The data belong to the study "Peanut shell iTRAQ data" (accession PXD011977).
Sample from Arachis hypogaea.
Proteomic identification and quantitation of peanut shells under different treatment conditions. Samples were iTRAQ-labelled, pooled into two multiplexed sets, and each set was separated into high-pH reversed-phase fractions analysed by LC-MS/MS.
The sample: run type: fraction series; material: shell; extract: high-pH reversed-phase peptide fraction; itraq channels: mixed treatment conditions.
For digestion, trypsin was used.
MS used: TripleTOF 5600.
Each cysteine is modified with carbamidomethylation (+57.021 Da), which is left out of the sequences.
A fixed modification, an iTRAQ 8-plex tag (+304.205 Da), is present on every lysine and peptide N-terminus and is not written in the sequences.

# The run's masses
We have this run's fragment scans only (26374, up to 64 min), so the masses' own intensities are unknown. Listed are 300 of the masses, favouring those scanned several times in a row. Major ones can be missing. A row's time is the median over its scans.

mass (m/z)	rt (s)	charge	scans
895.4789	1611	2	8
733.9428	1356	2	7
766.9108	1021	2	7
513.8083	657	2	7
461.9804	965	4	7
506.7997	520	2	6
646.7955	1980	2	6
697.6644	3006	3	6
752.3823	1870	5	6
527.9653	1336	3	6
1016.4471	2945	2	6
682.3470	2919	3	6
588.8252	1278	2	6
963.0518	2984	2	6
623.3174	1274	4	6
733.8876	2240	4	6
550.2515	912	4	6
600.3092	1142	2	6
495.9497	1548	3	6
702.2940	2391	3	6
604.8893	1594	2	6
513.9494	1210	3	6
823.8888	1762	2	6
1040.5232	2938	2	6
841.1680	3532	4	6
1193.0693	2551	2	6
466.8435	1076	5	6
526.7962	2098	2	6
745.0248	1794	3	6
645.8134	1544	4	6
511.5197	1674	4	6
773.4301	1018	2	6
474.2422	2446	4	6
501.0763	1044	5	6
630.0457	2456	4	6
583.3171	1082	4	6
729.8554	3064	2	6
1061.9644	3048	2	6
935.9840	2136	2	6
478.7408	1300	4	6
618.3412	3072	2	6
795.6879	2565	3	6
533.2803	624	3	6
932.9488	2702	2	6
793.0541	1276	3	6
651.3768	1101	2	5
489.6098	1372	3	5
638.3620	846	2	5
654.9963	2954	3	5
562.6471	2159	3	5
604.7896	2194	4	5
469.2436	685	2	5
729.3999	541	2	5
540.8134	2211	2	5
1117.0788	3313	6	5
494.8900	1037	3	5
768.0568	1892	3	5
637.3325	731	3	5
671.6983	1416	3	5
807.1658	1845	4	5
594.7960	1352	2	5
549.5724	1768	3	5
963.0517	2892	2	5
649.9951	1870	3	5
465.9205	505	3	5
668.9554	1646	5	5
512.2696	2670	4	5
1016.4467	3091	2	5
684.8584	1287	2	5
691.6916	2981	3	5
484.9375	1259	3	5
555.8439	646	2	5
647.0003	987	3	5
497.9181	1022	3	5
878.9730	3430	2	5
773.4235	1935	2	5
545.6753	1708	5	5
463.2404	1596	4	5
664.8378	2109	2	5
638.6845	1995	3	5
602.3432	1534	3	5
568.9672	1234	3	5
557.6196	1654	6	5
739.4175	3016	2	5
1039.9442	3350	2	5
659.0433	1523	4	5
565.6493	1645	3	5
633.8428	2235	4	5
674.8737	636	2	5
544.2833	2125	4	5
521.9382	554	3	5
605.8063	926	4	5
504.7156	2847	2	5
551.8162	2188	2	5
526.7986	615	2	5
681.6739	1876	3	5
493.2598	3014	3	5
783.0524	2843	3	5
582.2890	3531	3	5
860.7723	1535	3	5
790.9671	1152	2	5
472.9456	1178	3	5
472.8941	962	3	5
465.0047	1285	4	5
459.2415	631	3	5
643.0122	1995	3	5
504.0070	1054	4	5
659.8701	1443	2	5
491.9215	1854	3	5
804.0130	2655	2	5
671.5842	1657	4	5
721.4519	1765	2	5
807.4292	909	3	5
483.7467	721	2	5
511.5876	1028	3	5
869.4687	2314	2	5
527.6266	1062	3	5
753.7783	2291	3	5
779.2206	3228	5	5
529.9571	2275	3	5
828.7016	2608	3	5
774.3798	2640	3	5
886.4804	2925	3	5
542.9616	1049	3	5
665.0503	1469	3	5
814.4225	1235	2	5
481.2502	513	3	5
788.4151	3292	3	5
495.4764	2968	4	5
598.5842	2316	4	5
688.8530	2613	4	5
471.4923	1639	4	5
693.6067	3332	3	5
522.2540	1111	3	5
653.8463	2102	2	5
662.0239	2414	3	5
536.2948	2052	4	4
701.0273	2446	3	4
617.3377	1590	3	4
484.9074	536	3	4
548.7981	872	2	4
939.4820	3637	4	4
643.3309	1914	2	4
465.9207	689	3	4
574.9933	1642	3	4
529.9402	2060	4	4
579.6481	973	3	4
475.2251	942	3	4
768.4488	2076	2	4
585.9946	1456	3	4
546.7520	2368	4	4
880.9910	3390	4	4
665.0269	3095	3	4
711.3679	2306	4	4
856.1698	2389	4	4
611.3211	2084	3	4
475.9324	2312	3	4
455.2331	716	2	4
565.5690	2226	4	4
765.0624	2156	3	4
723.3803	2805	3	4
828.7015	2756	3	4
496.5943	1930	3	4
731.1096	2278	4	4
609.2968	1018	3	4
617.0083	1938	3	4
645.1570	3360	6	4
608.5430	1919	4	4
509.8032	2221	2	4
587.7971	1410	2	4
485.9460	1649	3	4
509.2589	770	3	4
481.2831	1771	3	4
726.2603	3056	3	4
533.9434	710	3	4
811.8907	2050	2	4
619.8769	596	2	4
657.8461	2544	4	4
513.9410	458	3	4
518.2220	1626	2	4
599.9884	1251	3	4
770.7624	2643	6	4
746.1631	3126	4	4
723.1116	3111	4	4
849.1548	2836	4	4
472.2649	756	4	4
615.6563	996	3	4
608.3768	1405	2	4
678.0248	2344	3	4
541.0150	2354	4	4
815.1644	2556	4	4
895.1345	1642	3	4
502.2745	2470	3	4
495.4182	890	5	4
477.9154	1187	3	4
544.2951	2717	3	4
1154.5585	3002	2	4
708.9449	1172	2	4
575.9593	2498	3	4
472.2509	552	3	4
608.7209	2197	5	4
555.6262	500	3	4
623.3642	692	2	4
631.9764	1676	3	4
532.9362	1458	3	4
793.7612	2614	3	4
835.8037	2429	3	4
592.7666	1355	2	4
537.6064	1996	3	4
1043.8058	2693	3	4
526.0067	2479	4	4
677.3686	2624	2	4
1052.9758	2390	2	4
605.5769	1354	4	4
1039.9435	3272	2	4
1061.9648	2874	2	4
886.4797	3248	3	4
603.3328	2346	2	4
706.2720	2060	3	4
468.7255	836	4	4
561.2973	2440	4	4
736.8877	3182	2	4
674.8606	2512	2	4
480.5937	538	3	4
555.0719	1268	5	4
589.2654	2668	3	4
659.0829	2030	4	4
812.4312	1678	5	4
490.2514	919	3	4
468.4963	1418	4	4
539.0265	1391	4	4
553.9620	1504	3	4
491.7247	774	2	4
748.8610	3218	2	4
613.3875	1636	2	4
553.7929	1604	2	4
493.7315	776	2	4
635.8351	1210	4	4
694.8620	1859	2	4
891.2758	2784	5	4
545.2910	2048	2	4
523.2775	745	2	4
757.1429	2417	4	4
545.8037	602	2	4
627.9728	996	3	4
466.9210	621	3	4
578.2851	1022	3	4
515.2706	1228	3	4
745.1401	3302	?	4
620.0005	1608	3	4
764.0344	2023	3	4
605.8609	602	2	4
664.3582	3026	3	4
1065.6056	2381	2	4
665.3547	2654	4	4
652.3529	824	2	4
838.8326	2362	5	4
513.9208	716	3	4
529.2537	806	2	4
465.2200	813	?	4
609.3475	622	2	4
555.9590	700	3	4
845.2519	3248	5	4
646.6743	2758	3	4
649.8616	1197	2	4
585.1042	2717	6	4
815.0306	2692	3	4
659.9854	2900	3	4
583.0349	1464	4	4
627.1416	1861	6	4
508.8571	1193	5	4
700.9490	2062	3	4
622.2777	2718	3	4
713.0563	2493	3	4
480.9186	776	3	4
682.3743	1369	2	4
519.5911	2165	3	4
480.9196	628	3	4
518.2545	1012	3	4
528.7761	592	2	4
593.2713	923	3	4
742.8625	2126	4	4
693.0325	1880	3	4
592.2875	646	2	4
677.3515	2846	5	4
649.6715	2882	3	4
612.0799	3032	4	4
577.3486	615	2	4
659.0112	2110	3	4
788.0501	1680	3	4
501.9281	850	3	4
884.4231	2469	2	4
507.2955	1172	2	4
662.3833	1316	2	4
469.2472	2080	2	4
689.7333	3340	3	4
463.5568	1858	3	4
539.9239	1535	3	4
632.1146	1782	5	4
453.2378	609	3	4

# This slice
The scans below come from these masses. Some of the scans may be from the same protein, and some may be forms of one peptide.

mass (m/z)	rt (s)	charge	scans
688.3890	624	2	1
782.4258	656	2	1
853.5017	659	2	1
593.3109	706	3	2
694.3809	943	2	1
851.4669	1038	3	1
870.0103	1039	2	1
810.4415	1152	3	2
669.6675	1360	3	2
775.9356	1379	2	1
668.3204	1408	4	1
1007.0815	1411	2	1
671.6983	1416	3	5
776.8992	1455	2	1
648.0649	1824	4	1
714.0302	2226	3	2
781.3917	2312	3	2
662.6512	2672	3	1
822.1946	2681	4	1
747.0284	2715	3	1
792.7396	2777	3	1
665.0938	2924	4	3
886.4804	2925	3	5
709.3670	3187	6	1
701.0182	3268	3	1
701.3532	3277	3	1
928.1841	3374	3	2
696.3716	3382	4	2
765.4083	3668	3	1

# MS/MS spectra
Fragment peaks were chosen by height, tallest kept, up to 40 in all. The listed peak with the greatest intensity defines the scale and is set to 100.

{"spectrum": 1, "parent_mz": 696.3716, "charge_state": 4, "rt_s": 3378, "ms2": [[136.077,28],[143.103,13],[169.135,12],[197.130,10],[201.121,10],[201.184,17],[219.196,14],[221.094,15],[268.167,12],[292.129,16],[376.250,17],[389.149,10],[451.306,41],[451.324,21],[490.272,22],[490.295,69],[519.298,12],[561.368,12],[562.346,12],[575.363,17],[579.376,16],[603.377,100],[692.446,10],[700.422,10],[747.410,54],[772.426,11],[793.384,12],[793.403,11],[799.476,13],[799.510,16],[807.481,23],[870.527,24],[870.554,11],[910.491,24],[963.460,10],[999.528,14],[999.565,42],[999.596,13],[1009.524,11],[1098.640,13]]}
Ion assignments:
m/z 451.32: y1
m/z 579.38: y2
m/z 807.48: y4
m/z 793.40: y11(2+)
m/z 376.25: b1
m/z 490.30: b2
m/z 603.38: b3
m/z 700.42: b4
m/z 799.51: b5
m/z 870.53: b6
m/z 999.57: b7
m/z 1098.64: b8
m/z 561.37: y2-H2O
m/z 562.35: y2-NH3
m/z 292.13: internal-YGA
m/z 389.15: internal-MEQ
m/z 136.08: imm Y
Possible identities: {"ANIPVAEVVYGAMEQVDLQK": "99%"}
Source protein: a variant or close relative of Uncharacterized protein (Ahy_A07g037359, A0A445CIH8)

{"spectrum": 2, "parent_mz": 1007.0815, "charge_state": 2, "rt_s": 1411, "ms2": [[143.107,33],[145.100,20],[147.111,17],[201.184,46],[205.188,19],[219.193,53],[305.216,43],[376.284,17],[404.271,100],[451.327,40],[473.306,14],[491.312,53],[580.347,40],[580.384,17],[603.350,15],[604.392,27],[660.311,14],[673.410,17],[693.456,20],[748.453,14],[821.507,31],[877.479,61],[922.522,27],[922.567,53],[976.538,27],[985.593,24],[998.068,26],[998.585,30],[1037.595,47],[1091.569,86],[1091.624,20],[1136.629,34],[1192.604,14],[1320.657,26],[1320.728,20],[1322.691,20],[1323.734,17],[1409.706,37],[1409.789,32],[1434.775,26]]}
Ion assignments:
m/z 693.46: y3
m/z 821.51: y5
m/z 922.57: y6
m/z 1037.60: y7
m/z 1136.63: y8
m/z 1322.69: y10
m/z 491.31: b2
m/z 604.39: b3
m/z 748.45: b5
m/z 877.48: b6
m/z 1091.57: b8
m/z 473.31: b2-H2O
m/z 673.41: b4-H2O
m/z 376.28: a1
m/z 998.07: p-H2O(2+)
Possible identities: {"VSLSGEVDTGAIEK": "99%"}
Source protein: Mitochondrial outer membrane protein porin (Ahy_A03g010952, A0A445DP69)

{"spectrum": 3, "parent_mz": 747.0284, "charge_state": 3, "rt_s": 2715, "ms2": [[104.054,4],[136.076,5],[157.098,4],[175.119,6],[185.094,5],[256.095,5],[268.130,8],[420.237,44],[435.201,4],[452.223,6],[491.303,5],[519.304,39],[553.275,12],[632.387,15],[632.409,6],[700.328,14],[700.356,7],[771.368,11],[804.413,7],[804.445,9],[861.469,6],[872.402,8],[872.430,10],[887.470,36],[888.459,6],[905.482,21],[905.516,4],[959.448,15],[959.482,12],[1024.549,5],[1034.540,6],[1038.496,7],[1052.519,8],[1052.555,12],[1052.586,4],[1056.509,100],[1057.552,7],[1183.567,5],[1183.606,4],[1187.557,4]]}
Ion assignments:
m/z 175.12: y1
m/z 452.22: y4
m/z 553.28: y5
m/z 700.33: y6
m/z 771.37: y7
m/z 872.43: y8
m/z 959.45: y9
m/z 1056.51: y10
m/z 1187.56: y11
m/z 420.24: b1
m/z 519.30: b2
m/z 632.39: b3
m/z 804.45: b5
m/z 905.48: b6
m/z 1052.56: b7
m/z 1183.61: b8
m/z 435.20: y4-NH3
m/z 268.13: y5-H2O(2+)
m/z 1038.50: y10-H2O
m/z 887.47: b6-H2O
m/z 1034.54: b7-H2O
m/z 104.05: imm M
m/z 136.08: imm Y
Possible identities: {"DVLDGTFMPSTAFTGGYR": "99%"}
Source protein: Allene oxide synthase (Ahy_A03g016596, A0A445E3T0)

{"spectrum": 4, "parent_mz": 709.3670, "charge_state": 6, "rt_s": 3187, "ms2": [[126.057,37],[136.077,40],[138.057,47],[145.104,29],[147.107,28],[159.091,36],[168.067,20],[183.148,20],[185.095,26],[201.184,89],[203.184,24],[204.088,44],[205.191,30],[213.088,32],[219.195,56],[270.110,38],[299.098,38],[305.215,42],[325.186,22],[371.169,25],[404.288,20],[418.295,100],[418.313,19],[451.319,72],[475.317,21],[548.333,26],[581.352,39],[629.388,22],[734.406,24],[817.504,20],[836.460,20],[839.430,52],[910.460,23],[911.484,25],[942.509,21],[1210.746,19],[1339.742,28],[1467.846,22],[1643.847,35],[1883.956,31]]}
Ion assignments:
m/z 451.32: y1
m/z 1210.75: y7
m/z 1467.85: y9
m/z 734.41: y9(2+)
m/z 836.46: y11(2+)
m/z 942.51: y13(2+)
m/z 418.30: b1
m/z 581.35: b2
m/z 839.43: b4
m/z 1643.85: b23-NH3(2+)
m/z 270.11: internal-PDG
m/z 325.19: internal-PLN
m/z 136.08: imm Y
m/z 159.09: imm W
Possible identities: {"LYEEAWKDPLNDSVVPDGFQEYVRPMLK": "90%"}
Source protein: Acyl-coenzyme A oxidase (Ahy_B01g053646, A0A445AS59)

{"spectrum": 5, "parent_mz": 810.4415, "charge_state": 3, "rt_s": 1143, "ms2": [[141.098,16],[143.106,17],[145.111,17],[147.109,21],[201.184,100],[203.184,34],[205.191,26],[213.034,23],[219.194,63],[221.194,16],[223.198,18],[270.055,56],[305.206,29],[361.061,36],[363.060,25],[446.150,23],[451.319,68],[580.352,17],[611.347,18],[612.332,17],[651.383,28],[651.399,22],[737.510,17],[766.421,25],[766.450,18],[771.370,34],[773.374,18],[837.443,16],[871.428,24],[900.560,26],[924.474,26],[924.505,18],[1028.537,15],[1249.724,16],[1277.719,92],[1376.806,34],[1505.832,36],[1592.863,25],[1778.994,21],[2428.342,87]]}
Ion assignments:
m/z 451.32: y1
m/z 580.35: y2
m/z 651.40: y3
m/z 766.42: y4
m/z 924.51: y6
m/z 737.51: b1
m/z 900.56: b2
m/z 1277.72: b5
m/z 1376.81: b6
m/z 1505.83: b7
m/z 1592.86: b8
Possible identities: {"KYTFEVESADAEK": "99%"}
Source protein: BAG domain-containing protein (Ahy_B03g067376, A0A445A6Q1)

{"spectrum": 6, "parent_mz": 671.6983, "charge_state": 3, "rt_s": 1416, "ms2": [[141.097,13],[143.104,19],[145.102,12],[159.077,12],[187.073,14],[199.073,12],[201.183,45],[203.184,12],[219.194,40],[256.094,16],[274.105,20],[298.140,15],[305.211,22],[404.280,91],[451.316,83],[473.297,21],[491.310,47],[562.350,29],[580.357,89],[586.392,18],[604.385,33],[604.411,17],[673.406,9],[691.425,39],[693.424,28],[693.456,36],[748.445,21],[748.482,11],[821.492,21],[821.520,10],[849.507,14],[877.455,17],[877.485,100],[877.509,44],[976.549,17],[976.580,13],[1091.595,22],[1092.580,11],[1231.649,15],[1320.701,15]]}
The same neutral mass as scan 2, in a different charge state and at about the same time. Shared peaks include that scan's b2, b3, b5, b6 and y5.
Ion assignments:
m/z 451.32: y1
m/z 580.36: y2
m/z 821.49: y5
m/z 404.28: b1
m/z 491.31: b2
m/z 604.39: b3
m/z 691.43: b4
m/z 748.45: b5
m/z 877.49: b6
m/z 976.55: b7
m/z 1091.60: b8
m/z 1320.70: b11
m/z 562.35: y2-H2O
m/z 473.30: b2-H2O
m/z 586.39: b3-H2O
m/z 673.41: b4-H2O
m/z 1231.65: b10-H2O
m/z 159.08: internal-TG
m/z 305.21: cleaved tag
Possible identities: {"VSLSGEVDTGAIEK": "99%"}
Source protein: Mitochondrial outer membrane protein porin (Ahy_A03g010952, A0A445DP69)

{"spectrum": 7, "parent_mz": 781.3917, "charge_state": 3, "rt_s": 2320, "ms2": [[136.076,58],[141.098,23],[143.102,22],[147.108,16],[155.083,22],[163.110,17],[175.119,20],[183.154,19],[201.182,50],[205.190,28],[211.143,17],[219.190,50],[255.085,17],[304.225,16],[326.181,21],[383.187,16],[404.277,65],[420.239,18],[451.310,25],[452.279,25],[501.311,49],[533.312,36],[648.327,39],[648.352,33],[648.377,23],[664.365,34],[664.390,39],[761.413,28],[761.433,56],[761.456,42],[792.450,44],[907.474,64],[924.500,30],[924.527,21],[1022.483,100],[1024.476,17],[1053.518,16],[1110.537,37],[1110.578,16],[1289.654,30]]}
Ion assignments:
m/z 175.12: y1
m/z 501.31: y5
m/z 664.39: y6
m/z 792.45: y7
m/z 907.47: y8
m/z 1022.48: y9
m/z 1289.65: y12
m/z 404.28: b1
m/z 648.35: b3
m/z 761.43: b4
m/z 924.50: b5
m/z 1110.58: b7
m/z 155.08: internal-GP
m/z 211.14: internal-PL
m/z 136.08: imm Y
Possible identities: {"VEN(deam)LYEGPLDDQYAAAIR": "98%"}
Source protein: Tr-type G domain-containing protein (Ahy_B08g091358, A0A444Y212)

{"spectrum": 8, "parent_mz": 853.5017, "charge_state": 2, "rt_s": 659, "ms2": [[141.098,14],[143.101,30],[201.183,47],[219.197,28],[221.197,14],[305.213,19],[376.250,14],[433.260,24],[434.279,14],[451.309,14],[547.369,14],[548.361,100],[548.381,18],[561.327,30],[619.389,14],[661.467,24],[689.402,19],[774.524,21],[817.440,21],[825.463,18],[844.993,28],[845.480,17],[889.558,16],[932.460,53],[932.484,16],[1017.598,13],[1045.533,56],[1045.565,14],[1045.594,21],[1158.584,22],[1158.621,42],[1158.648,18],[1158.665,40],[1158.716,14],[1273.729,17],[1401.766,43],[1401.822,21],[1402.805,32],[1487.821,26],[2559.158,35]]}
Ion assignments:
m/z 451.31: y1
m/z 548.36: y2
m/z 661.47: y3
m/z 774.52: y4
m/z 889.56: y5
m/z 1273.73: y8
m/z 561.33: b2
m/z 689.40: b3
m/z 817.44: b4
m/z 932.48: b5
m/z 1045.57: b6
m/z 1158.65: b7
m/z 844.99: p-NH3(2+)
m/z 305.21: cleaved tag
Possible identities: {"QQQQDILPK": "99%"}
Source protein: Uncharacterized protein (Ahy_A07g037359, A0A445CIH8)

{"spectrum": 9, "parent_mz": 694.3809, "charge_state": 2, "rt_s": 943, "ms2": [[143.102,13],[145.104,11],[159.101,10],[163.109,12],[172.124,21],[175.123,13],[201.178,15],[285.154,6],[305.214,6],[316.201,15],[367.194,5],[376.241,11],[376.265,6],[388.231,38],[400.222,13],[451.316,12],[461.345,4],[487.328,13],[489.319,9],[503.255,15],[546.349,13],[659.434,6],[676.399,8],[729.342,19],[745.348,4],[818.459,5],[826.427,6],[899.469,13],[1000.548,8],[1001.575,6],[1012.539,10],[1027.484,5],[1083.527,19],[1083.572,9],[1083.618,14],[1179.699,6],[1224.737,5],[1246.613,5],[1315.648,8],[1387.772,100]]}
Ion assignments:
m/z 388.23: y3
m/z 503.26: y4
m/z 729.34: y6
m/z 899.47: y8
m/z 1012.54: y9
m/z 376.24: b1
m/z 546.35: b3
m/z 659.43: b4
m/z 1000.55: b7
m/z 461.35: a2
m/z 1387.77: p
Possible identities: {"ALGIPEN(deam)NVR": "99%"}
Source protein: CBM20 domain-containing protein (Ahy_B09g099418, A0A444XTP1)

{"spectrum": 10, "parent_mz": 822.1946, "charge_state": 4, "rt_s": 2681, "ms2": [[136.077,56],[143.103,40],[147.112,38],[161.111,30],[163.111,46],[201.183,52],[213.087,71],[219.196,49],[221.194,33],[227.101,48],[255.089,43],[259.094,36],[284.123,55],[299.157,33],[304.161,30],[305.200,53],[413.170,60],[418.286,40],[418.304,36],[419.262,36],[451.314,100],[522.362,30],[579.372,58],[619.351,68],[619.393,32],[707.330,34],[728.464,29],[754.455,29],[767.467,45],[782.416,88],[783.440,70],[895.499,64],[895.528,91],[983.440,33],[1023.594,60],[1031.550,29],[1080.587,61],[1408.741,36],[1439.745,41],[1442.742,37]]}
Ion assignments:
m/z 451.31: y1
m/z 522.36: y2
m/z 579.37: y3
m/z 767.47: y5
m/z 1408.74: y11
m/z 418.30: b1
m/z 895.53: b5
m/z 1023.59: b6
m/z 1080.59: b7
m/z 1439.75: b12
m/z 413.17: internal-PDAE
m/z 136.08: imm Y
Possible identities: {"ISNYIQGASSGGVILLPDAETQTSGAK": "90%"}
Source protein: CBM20 domain-containing protein (Ahy_B09g099418, A0A444XTP1)

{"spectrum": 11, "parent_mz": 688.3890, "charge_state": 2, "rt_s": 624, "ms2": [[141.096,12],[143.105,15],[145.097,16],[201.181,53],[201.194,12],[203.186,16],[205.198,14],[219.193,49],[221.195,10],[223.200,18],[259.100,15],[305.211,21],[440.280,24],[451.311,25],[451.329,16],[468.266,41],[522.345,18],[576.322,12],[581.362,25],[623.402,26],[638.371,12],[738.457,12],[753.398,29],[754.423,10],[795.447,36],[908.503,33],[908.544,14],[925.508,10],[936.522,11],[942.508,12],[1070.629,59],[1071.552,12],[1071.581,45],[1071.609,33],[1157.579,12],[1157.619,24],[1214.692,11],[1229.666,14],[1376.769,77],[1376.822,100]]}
Ion assignments:
m/z 451.31: y1
m/z 522.35: y2
m/z 623.40: y3
m/z 795.45: y5
m/z 908.54: y6
m/z 581.36: b2
m/z 638.37: b3
m/z 753.40: b4
m/z 925.51: b6
m/z 440.28: a1
m/z 305.21: cleaved tag
Possible identities: {"YLGDTAK": "99%"}
Source protein: Inosine-5'-monophosphate dehydrogenase (Ahy_A02g006598, A0A445EAD2)

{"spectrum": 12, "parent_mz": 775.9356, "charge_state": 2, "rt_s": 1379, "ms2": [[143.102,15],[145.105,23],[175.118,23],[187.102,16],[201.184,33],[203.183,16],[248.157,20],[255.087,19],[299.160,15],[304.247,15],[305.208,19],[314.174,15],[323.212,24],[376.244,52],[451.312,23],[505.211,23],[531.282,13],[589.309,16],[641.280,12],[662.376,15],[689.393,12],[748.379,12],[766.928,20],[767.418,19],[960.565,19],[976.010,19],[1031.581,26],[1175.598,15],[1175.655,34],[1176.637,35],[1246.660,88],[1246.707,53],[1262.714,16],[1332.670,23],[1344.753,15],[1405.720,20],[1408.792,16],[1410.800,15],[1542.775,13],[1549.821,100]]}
Ion assignments:
m/z 175.12: y1
m/z 689.39: y6
m/z 960.57: y9
m/z 1031.58: y10
m/z 1175.66: y12
m/z 376.24: b1
m/z 662.38: b5
m/z 1262.71: b11
m/z 766.93: p-H2O(2+)
m/z 767.42: p-NH3(2+)
Possible identities: {"AGSAASLSTLVNR": "99%"}
Source protein: Uncharacterized protein (Ahy_B03g062802, A0A444ZVR5)

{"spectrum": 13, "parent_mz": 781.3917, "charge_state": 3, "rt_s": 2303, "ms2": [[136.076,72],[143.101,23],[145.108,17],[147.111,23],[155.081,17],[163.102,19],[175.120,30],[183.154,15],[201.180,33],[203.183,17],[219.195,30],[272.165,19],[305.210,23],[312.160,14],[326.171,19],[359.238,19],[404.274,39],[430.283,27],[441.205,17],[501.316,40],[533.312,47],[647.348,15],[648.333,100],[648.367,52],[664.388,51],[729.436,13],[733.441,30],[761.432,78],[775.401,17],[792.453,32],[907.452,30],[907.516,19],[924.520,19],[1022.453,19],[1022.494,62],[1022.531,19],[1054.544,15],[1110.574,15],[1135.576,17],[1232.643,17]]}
The same precursor as scan 7 and at about the same time. Recurring here: that scan's b1, b4, b7, y1, y5, y6 and y9.
Ion assignments:
m/z 175.12: y1
m/z 359.24: y3
m/z 430.28: y4
m/z 501.32: y5
m/z 664.39: y6
m/z 907.45: y8
m/z 1022.49: y9
m/z 1135.58: y10
m/z 1232.64: y11
m/z 404.27: b1
m/z 761.43: b4
m/z 1110.57: b7
m/z 647.35: y6-NH3
m/z 733.44: a4
m/z 775.40: p-H2O(3+)
m/z 155.08: internal-GP
m/z 326.17: internal-PLD
m/z 136.08: imm Y
Possible identities: {"VEN(deam)LYEGPLDDQYAAAIR": "95%"}
Source protein: Tr-type G domain-containing protein (Ahy_B08g091358, A0A444Y212)

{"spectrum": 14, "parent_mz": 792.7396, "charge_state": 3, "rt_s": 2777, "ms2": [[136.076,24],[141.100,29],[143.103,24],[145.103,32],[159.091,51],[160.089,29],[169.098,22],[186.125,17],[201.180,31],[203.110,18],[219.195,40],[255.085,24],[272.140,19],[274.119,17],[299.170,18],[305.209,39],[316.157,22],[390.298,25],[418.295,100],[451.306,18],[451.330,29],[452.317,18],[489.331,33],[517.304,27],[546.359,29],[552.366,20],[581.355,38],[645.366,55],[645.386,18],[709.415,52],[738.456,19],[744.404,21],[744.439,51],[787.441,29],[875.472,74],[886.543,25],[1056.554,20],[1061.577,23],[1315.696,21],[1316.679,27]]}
Ion assignments:
m/z 517.30: y5
m/z 645.37: y7
m/z 744.44: y8
m/z 875.47: y9
m/z 1061.58: y10
m/z 418.30: b1
m/z 489.33: b2
m/z 546.36: b3
m/z 886.54: b7
m/z 1315.70: b12
m/z 316.16: y3-NH3
m/z 390.30: a1
m/z 299.17: internal-VGAA
m/z 159.09: imm W
Possible identities: {"LAGPGSVGADGEWMVGAAIGTR": "90%"}
Source protein: a variant or close relative of Inosine-5'-monophosphate dehydrogenase (Ahy_A02g006598, A0A445EAD2)

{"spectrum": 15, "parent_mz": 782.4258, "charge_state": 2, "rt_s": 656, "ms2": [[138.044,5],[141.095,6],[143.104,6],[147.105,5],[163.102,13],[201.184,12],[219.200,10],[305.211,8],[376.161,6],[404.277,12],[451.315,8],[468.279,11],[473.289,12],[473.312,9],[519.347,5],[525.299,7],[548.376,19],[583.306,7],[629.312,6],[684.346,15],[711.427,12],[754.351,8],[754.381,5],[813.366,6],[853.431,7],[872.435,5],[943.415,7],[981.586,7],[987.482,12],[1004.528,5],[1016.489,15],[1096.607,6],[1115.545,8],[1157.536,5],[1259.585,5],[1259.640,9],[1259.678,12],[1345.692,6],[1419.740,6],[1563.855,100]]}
Ion assignments:
m/z 451.32: y1
m/z 548.38: y2
m/z 711.43: y3
m/z 981.59: y6
m/z 1096.61: y7
m/z 468.28: b1
m/z 583.31: b2
m/z 754.38: b4
m/z 853.43: b5
m/z 1016.49: b6
Possible identities: {"YDGNVYPK": "80%"}
Source protein: Acyl-coenzyme A oxidase (Ahy_B01g053646, A0A445AS59), if the peptide is right

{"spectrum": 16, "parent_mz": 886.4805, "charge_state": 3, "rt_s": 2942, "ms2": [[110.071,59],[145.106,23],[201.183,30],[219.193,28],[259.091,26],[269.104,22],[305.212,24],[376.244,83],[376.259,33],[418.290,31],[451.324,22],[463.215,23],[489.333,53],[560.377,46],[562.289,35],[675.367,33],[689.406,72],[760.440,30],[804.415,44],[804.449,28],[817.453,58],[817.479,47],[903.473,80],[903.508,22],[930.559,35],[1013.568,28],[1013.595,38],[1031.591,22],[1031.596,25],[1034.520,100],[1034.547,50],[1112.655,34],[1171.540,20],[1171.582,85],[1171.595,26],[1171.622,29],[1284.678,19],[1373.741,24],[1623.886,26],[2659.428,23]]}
Ion assignments:
m/z 463.22: y5
m/z 562.29: y6
m/z 675.37: y7
m/z 804.42: y8
m/z 903.47: y9
m/z 1034.52: y10
m/z 1171.60: y11
m/z 1284.68: y12
m/z 376.24: b1
m/z 489.33: b2
m/z 560.38: b3
m/z 689.41: b4
m/z 760.44: b5
m/z 817.48: b6
m/z 930.56: b7
m/z 1031.60: b8
m/z 1373.74: b11
m/z 1623.89: b13
m/z 1013.60: b8-H2O
m/z 1112.66: b9-H2O
m/z 269.10: internal-HM
m/z 110.07: imm H
m/z 305.21: cleaved tag
Possible identities: {"ALAEAGLTVENIHMVEIVGSGSR": "99%"}
Source protein: Uncharacterized protein (Ahy_A07g037359, A0A445CIH8)

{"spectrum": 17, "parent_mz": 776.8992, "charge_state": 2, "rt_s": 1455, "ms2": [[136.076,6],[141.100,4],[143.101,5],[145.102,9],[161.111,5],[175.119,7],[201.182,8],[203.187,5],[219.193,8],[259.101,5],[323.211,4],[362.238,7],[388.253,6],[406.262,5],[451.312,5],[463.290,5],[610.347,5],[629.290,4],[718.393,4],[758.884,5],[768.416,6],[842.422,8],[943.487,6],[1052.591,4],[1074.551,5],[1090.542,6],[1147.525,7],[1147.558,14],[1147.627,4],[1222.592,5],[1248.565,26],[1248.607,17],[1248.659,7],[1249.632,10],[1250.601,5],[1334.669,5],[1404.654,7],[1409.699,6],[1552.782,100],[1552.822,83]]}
Ion assignments:
m/z 175.12: y1
m/z 842.42: y7
m/z 1090.54: y9
m/z 1147.56: y10
m/z 406.26: b1
m/z 463.29: b2
m/z 610.35: b3
m/z 768.42: b5
m/z 136.08: imm Y
Possible identities: {"TGFTGGLNYYR": "90%"}
Source protein: soluble epoxide hydrolase (Ahy_B06g081002, A0A444YJP7)

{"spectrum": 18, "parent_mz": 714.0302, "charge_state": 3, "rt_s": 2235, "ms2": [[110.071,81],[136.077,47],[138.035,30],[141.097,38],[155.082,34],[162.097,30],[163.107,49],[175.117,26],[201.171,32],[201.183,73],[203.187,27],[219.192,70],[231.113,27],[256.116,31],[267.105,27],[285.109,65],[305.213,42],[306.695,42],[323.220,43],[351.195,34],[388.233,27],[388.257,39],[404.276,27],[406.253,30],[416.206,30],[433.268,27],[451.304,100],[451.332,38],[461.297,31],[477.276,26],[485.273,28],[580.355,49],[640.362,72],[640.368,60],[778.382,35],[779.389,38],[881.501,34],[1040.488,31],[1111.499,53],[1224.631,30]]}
Ion assignments:
m/z 175.12: y1
m/z 778.38: y7
m/z 1040.49: y9
m/z 1111.50: y10
m/z 406.25: b1
m/z 640.37: b3
m/z 110.07: imm H
m/z 136.08: imm Y
Possible identities: {"TPHIYLAFDGAEQFAR": "90%"}
Source protein: beta-aspartyl-peptidase (Ahy_A01g000250, A0A445EJN1)

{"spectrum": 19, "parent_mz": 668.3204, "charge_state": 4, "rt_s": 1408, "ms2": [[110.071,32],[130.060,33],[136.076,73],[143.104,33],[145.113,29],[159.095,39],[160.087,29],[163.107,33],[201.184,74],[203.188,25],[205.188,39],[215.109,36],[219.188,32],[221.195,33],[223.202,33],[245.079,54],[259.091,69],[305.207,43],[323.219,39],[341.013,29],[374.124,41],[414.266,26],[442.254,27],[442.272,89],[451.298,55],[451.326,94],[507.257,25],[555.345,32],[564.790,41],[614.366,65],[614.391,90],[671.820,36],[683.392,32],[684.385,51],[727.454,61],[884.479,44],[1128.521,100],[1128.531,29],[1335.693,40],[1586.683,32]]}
Ion assignments:
m/z 451.33: y1
m/z 614.39: y2
m/z 727.45: y3
m/z 442.27: b1
m/z 555.35: b2
m/z 684.39: b3
m/z 884.48: b5
m/z 507.26: b6(2+)
m/z 1128.53: b7
m/z 671.82: b9(2+)
m/z 1586.68: b11
m/z 414.27: a1
m/z 110.07: imm H
m/z 136.08: imm Y
m/z 305.21: cleaved tag
Possible identities: {"HLEAEEDVDEDEEVIYK": "99%"}
Source protein: phenylalanine--tRNA ligase (Ahy_B01g056531, A0A445AZ48)

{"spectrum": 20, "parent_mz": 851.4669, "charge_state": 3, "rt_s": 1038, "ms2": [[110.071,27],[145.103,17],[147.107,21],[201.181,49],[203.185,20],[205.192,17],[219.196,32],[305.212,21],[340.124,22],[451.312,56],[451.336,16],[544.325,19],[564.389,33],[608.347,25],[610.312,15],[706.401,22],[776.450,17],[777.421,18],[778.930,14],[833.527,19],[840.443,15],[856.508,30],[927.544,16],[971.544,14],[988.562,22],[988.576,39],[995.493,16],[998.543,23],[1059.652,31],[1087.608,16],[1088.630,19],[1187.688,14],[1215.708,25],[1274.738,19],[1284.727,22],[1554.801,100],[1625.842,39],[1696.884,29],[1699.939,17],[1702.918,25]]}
Ion assignments:
m/z 451.31: y1
m/z 856.51: y4
m/z 927.54: y5
m/z 988.58: b6
m/z 544.33: b7(2+)
m/z 1215.71: b8
m/z 608.35: b8(2+)
m/z 1554.80: b11
m/z 1625.84: b12
m/z 1696.88: b13
m/z 971.54: b6-NH3
m/z 1284.73: b9-H2O
m/z 840.44: b13-NH3(2+)
m/z 340.12: internal-SHD
m/z 110.07: imm H
m/z 305.21: cleaved tag
Possible identities: {"AREDLVVQSHDAAYEIK": "90%"}
Source protein: Allene oxide synthase (Ahy_A03g016596, A0A445E3T0)

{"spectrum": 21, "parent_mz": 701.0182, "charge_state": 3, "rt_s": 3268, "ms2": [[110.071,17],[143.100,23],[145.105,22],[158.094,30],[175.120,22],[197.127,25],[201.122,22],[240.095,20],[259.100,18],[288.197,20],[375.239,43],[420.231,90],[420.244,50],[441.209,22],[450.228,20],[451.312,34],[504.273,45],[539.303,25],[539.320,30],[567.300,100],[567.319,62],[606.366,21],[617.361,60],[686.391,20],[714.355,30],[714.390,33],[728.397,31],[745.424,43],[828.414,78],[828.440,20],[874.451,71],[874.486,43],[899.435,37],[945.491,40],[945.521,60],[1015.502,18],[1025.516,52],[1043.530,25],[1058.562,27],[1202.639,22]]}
Ion assignments:
m/z 175.12: y1
m/z 375.24: y3
m/z 504.27: y4
m/z 617.36: y5
m/z 745.42: y6
m/z 874.45: y7
m/z 945.49: y8
m/z 1202.64: y11
m/z 420.24: b1
m/z 567.30: b2
m/z 714.39: b3
m/z 828.41: b4
m/z 1043.53: b7
m/z 158.09: y1-NH3
m/z 728.40: y6-NH3
m/z 1025.52: b7-H2O
m/z 539.32: a2
m/z 686.39: a3
m/z 201.12: internal-SL
Possible identities: {"DFFNAGSLAEQLESIR": "99%"}
Source protein: CBM20 domain-containing protein (Ahy_B09g099418, A0A444XTP1)

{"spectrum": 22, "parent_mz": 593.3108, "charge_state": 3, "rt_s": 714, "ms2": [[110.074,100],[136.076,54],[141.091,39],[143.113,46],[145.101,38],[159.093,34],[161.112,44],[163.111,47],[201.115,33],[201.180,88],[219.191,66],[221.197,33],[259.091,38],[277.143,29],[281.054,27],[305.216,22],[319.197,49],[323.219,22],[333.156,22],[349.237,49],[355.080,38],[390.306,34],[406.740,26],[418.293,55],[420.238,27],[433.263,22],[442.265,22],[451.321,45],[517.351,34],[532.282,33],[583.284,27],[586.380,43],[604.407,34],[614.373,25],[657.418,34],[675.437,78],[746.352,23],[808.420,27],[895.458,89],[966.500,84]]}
Ion assignments:
m/z 451.32: y1
m/z 614.37: y2
m/z 406.74: y4(2+)
m/z 442.27: y5(2+)
m/z 418.29: b1
m/z 895.46: b5
m/z 966.50: b6
m/z 433.26: y5-H2O(2+)
m/z 390.31: a1
m/z 136.08: imm Y
m/z 305.22: cleaved tag
Possible identities: {"LDM(ox)NTAPTYK": "30%"}
Source protein: Putative plant transposon protein domain-containing protein (Ahy_B10g103352, A0A444X3K1), if the peptide is right

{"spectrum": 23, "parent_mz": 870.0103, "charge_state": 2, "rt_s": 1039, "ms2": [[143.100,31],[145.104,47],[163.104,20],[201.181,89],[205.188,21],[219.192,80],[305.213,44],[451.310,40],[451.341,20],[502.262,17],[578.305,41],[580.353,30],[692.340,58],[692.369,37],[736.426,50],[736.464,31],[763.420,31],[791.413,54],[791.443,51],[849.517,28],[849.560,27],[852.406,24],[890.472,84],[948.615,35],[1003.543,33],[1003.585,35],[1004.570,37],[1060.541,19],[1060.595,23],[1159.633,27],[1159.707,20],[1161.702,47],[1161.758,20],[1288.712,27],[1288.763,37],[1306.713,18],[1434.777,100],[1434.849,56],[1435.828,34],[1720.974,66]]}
Ion assignments:
m/z 451.31: y1
m/z 580.35: y2
m/z 736.46: y4
m/z 849.52: y5
m/z 948.62: y6
m/z 1161.70: y8
m/z 578.31: b3
m/z 692.34: b4
m/z 791.41: b5
m/z 890.47: b6
m/z 1003.59: b7
m/z 1060.60: b8
m/z 1159.63: b9
m/z 1288.71: b10
m/z 763.42: a5
Possible identities: {"GTDNVVLGVEK": "99%"}
Source protein: Proteasome subunit alpha type (Ahy_A01g003955, A0A445EUM0)

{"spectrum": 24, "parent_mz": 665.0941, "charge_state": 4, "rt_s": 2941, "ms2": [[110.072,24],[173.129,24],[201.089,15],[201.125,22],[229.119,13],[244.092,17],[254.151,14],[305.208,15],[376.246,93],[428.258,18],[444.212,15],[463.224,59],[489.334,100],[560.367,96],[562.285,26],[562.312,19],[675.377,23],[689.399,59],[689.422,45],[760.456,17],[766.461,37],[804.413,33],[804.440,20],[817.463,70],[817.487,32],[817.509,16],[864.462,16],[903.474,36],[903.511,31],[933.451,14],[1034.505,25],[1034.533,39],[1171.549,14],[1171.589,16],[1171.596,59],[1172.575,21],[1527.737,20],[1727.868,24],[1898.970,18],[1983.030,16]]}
The same neutral mass as scan 16, in a different charge state and at about the same time. Shared peaks include scan 16's b6, y5, y6, y7, y8, y9, y10 and y11.
Ion assignments:
m/z 463.22: y5
m/z 562.29: y6
m/z 675.38: y7
m/z 804.41: y8
m/z 903.47: y9
m/z 1034.53: y10
m/z 1171.59: y11
m/z 1527.74: y14
m/z 1727.87: y16
m/z 376.25: b1
m/z 489.33: b2
m/z 560.37: b3
m/z 689.42: b4
m/z 760.46: b5
m/z 817.46: b6
m/z 1983.03: b16
m/z 229.12: internal-VE
m/z 244.09: internal-EN
m/z 110.07: imm H
Possible identities: {"ALAEAGLTVENIHMVEIVGSGSR": "99%"}
Source protein: Uncharacterized protein (Ahy_A07g037359, A0A445CIH8)

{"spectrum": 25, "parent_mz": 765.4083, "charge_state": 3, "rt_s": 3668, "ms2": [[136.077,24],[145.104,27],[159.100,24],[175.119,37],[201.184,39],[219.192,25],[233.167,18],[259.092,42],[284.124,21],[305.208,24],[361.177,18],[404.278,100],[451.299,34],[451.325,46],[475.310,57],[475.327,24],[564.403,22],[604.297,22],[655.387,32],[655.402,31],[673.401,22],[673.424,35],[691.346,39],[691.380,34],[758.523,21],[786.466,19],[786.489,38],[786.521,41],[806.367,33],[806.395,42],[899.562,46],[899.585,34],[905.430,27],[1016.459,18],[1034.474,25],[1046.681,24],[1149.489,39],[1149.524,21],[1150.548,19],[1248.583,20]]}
Ion assignments:
m/z 175.12: y1
m/z 691.35: y6
m/z 806.40: y7
m/z 905.43: y8
m/z 1034.47: y9
m/z 1149.52: y10
m/z 1248.58: y11
m/z 404.28: b1
m/z 475.31: b2
m/z 673.42: b4
m/z 786.49: b5
m/z 899.59: b6
m/z 1016.46: y9-H2O
m/z 655.40: b4-H2O
Possible identities: {"VAPTIIFVDEVDSMLGQR": "99%"}
Source protein: ATPase family AAA domain-containing protein 1-A (Ahy_B09g100281, A0A444XWA2)

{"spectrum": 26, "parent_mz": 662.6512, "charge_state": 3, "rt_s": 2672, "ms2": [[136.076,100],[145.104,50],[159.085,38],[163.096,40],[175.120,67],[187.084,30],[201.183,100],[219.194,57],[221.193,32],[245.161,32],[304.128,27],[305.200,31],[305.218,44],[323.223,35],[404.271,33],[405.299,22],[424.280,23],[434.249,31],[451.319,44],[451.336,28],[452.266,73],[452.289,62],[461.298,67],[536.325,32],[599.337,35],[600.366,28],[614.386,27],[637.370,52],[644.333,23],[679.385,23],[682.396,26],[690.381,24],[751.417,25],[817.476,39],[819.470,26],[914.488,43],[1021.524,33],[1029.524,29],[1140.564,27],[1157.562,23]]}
Ion assignments:
m/z 175.12: y1
m/z 536.33: y4
m/z 637.37: y5
m/z 751.42: y6
m/z 914.49: y7
m/z 1029.52: y8
m/z 1157.56: y9
m/z 452.29: b1
m/z 1140.56: y9-NH3
m/z 682.40: b3-H2O
m/z 424.28: a1
m/z 136.08: imm Y
m/z 305.22: cleaved tag
Possible identities: {"FFTEQDYNTFITR": "99%"}
Source protein: Uncharacterized protein (Ahy_A08g037904, A0A445BSA2)

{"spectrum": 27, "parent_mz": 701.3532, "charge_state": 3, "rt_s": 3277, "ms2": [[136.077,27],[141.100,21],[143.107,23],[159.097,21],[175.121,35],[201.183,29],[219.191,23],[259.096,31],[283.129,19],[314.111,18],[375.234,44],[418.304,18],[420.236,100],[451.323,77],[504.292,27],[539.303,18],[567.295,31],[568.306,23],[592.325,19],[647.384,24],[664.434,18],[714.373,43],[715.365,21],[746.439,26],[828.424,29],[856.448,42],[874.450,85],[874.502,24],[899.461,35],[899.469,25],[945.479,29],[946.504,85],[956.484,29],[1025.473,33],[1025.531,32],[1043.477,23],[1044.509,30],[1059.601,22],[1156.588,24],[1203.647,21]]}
Ion assignments:
m/z 175.12: y1
m/z 375.23: y3
m/z 874.45: y7
m/z 420.24: b1
m/z 714.37: b3
m/z 828.42: b4
m/z 899.46: b5
m/z 956.48: b6
m/z 1156.59: b8
m/z 856.45: y7-H2O
m/z 539.30: a2
Possible identities: {"DFFNAGSLAEQLESIR selected as M+1": "98%"}
Source protein: CBM20 domain-containing protein (Ahy_B09g099418, A0A444XTP1)

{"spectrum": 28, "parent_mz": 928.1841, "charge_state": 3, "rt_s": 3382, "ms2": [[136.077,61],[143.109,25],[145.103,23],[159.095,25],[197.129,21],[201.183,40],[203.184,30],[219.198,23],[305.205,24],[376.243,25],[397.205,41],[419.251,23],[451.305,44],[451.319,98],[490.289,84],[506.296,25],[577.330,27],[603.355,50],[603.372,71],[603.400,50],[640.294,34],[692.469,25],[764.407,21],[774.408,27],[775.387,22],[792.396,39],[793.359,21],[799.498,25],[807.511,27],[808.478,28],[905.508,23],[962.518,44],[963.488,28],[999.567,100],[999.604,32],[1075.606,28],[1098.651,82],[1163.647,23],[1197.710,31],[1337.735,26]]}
Same neutral mass as scan 1, in a different charge state and at about the same time. The peaks in common include that scan's b1, b2, b3, b5, b7, b8 and y1.
Ion assignments:
m/z 451.32: y1
m/z 692.47: y3
m/z 1163.65: y7
m/z 376.24: b1
m/z 490.29: b2
m/z 603.37: b3
m/z 799.50: b5
m/z 999.57: b7
m/z 1098.65: b8
m/z 1197.71: b9
m/z 197.13: internal-PV
m/z 397.21: internal-PVAE
m/z 136.08: imm Y
Possible identities: {"ANIPVAEVVYGAMEQVDLQK": "99%"}
Source protein: a variant or close relative of Uncharacterized protein (Ahy_A07g037359, A0A445CIH8)

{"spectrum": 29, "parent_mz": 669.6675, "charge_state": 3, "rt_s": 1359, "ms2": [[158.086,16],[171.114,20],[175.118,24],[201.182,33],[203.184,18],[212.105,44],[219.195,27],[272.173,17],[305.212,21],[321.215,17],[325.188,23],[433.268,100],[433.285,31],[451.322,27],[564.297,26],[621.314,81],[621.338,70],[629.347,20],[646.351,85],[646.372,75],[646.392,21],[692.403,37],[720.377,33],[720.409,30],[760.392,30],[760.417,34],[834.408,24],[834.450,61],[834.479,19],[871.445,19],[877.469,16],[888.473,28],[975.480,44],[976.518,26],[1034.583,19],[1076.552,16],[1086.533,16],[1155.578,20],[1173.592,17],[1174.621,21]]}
Ion assignments:
m/z 175.12: y1
m/z 646.37: y5
m/z 760.42: y6
m/z 888.47: y7
m/z 1076.55: y9
m/z 1173.59: y10
m/z 433.27: b1
m/z 621.34: b3
m/z 720.41: b4
m/z 834.45: b5
m/z 629.35: y5-NH3
m/z 871.45: y7-NH3
m/z 1155.58: y10-H2O
m/z 325.19: internal-PNL
m/z 305.21: cleaved tag
Possible identities: {"QMGVNPTSQNPNLFR": "99%"}
Source protein: AP-4 complex subunit epsilon (Ahy_Scaffold1g107287, A0A444WV44)

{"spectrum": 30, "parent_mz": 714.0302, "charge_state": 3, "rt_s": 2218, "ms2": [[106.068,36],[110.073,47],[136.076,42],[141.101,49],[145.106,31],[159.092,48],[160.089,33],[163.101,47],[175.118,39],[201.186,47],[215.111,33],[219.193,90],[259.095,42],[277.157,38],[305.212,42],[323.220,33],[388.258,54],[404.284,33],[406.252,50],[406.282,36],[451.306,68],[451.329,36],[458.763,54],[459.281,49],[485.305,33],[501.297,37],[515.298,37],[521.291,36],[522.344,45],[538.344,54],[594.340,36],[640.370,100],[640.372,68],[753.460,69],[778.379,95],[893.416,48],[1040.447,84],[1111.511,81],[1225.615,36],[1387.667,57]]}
The same precursor as scan 18 and at about the same time. Shared peaks include that scan's b3, y1, y7 and y10.
Ion assignments:
m/z 175.12: y1
m/z 521.29: y4
m/z 778.38: y7
m/z 893.42: y8
m/z 1111.51: y10
m/z 1387.67: y12
m/z 640.37: b3
m/z 753.46: b4
m/z 458.76: b5(2+)
m/z 515.30: b6(2+)
m/z 485.31: b2-H2O
m/z 110.07: imm H
m/z 136.08: imm Y
m/z 305.21: cleaved tag
Possible identities: {"TPHIYLAFDGAEQFAR": "99%"}
Source protein: beta-aspartyl-peptidase (Ahy_A01g000250, A0A445EJN1)

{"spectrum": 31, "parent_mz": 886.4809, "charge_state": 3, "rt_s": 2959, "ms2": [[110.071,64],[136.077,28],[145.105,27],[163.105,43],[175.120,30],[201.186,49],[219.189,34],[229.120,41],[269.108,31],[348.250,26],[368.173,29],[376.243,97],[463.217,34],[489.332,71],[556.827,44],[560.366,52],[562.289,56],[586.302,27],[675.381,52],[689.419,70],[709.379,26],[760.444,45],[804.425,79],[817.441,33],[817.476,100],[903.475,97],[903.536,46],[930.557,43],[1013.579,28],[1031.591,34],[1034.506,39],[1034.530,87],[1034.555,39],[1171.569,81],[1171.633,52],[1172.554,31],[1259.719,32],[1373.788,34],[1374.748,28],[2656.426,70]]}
Same precursor as scan 16 and at about the same time. Shared peaks include that scan's b8, y5, y6, y7, y8, y9, y10 and y11.
Ion assignments:
m/z 175.12: y1
m/z 463.22: y5
m/z 562.29: y6
m/z 675.38: y7
m/z 804.43: y8
m/z 903.48: y9
m/z 1034.53: y10
m/z 1171.57: y11
m/z 586.30: y11(2+)
m/z 376.24: b1
m/z 489.33: b2
m/z 560.37: b3
m/z 689.42: b4
m/z 760.44: b5
m/z 817.48: b6
m/z 930.56: b7
m/z 1031.59: b8
m/z 1259.72: b10
m/z 1013.58: b8-H2O
m/z 348.25: a1
m/z 229.12: internal-VE
m/z 269.11: internal-HM
m/z 368.17: internal-HMV
m/z 110.07: imm H
Possible identities: {"ALAEAGLTVENIHMVEIVGSGSR": "99%"}
Source protein: Uncharacterized protein (Ahy_A07g037359, A0A445CIH8)

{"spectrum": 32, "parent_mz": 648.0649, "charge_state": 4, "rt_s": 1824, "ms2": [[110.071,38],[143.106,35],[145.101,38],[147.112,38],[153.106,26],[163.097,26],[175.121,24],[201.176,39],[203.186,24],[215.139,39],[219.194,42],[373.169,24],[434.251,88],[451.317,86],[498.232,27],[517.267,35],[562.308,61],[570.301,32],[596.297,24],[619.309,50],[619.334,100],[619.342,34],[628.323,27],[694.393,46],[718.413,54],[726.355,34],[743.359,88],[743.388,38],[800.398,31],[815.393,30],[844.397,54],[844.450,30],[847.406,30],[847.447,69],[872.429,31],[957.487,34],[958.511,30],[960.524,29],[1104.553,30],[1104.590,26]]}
Ion assignments:
m/z 175.12: y1
m/z 517.27: y4
m/z 743.36: y6
m/z 844.40: y7
m/z 957.49: y8
m/z 1104.55: y9
m/z 815.39: y14(2+)
m/z 434.25: b1
m/z 562.31: b2
m/z 619.33: b3
m/z 718.41: b4
m/z 847.45: b5
m/z 960.52: b6
m/z 743.39: b11(2+)
m/z 726.36: y6-NH3
m/z 215.14: internal-IT
m/z 110.07: imm H
Possible identities: {"EQGVEIVDSSHFITPENVER": "99%"}
Source protein: beta-aspartyl-peptidase (Ahy_A01g000250, A0A445EJN1)

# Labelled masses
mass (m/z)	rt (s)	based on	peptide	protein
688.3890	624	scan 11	YLGDTAK	Inosine-5'-monophosphate dehydrogenase (A0A445EAD2)
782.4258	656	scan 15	YDGNVYPK (uncertain)	Acyl-coenzyme A oxidase (A0A445AS59), if the peptide is right
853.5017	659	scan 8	QQQQDILPK	Uncharacterized protein (A0A445CIH8)
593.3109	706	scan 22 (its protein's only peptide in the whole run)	LDM(ox)NTAPTYK (only a guess)	Putative plant transposon protein domain-containing protein (A0A444X3K1), if the peptide is right (rests on one peptide)
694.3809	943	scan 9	ALGIPEN(deam)NVR	CBM20 domain-containing protein (A0A444XTP1)
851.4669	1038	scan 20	AREDLVVQSHDAAYEIK	Allene oxide synthase (A0A445E3T0)
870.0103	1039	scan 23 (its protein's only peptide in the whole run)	GTDNVVLGVEK	Proteasome subunit alpha type (A0A445EUM0) (rests on one peptide)
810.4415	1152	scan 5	KYTFEVESADAEK	BAG domain-containing protein (A0A445A6Q1)
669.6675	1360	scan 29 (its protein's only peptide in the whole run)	QMGVNPTSQNPNLFR	AP-4 complex subunit epsilon (A0A444WV44) (rests on one peptide)
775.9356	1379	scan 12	AGSAASLSTLVNR	Uncharacterized protein (A0A444ZVR5)
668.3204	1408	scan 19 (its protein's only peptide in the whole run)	HLEAEEDVDEDEEVIYK	phenylalanine--tRNA ligase (A0A445AZ48) (rests on one peptide)
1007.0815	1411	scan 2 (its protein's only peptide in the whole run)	VSLSGEVDTGAIEK	Mitochondrial outer membrane protein porin (A0A445DP69) (rests on one peptide)
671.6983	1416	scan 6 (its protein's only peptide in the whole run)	VSLSGEVDTGAIEK	Mitochondrial outer membrane protein porin (A0A445DP69) (rests on one peptide)
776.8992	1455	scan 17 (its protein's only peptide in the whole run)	TGFTGGLNYYR	soluble epoxide hydrolase (A0A444YJP7) (rests on one peptide)
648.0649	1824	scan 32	EQGVEIVDSSHFITPENVER	beta-aspartyl-peptidase (A0A445EJN1)
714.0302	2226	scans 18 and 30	TPHIYLAFDGAEQFAR	beta-aspartyl-peptidase (A0A445EJN1)
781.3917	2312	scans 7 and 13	VEN(deam)LYEGPLDDQYAAAIR	Tr-type G domain-containing protein (A0A444Y212)
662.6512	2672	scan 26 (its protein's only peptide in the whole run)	FFTEQDYNTFITR	Uncharacterized protein (A0A445BSA2) (rests on one peptide)
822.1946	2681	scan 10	ISNYIQGASSGGVILLPDAETQTSGAK	CBM20 domain-containing protein (A0A444XTP1)
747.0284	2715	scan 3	DVLDGTFMPSTAFTGGYR	Allene oxide synthase (A0A445E3T0)
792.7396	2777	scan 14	LAGPGSVGADGEWMVGAAIGTR	a variant or close relative of Inosine-5'-monophosphate dehydrogenase (A0A445EAD2)
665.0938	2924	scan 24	ALAEAGLTVENIHMVEIVGSGSR	Uncharacterized protein (A0A445CIH8)
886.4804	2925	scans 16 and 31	ALAEAGLTVENIHMVEIVGSGSR	Uncharacterized protein (A0A445CIH8)
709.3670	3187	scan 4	LYEEAWKDPLNDSVVPDGFQEYVRPMLK	Acyl-coenzyme A oxidase (A0A445AS59)
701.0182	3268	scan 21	DFFNAGSLAEQLESIR	CBM20 domain-containing protein (A0A444XTP1)
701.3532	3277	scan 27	DFFNAGSLAEQLESIR selected as M+1	CBM20 domain-containing protein (A0A444XTP1)
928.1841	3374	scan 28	ANIPVAEVVYGAMEQVDLQK	a variant or close relative of Uncharacterized protein (A0A445CIH8)
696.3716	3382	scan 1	ANIPVAEVVYGAMEQVDLQK	a variant or close relative of Uncharacterized protein (A0A445CIH8)
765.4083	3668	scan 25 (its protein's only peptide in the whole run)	VAPTIIFVDEVDSMLGQR	ATPase family AAA domain-containing protein 1-A (A0A444XWA2) (rests on one peptide)

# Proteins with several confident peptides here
- Scans 1, 8, 16, 24, 28 and 31: 3 peptides of Uncharacterized protein (Ahy_A07g037359, A0A445CIH8) or of its close relatives.
- Scans 3 and 20: 2 peptides of Allene oxide synthase (Ahy_A03g016596, A0A445E3T0). These scans cover residues 96-113 and 360-376 of its 483 residues.
- Scans 9, 10, 21 and 27: 3 peptides of CBM20 domain-containing protein (Ahy_B09g099418, A0A444XTP1). These scans cover residues 442-457, 666-675 and 879-905 of its 1222 residues.
- Scans 11 and 14: 2 peptides of Inosine-5'-monophosphate dehydrogenase (Ahy_A02g006598, A0A445EAD2) or of its close relatives.
- Scans 18, 30 and 32: 2 peptides of beta-aspartyl-peptidase (Ahy_A01g000250, A0A445EJN1). These scans cover residues 115-150 of its 323 residues.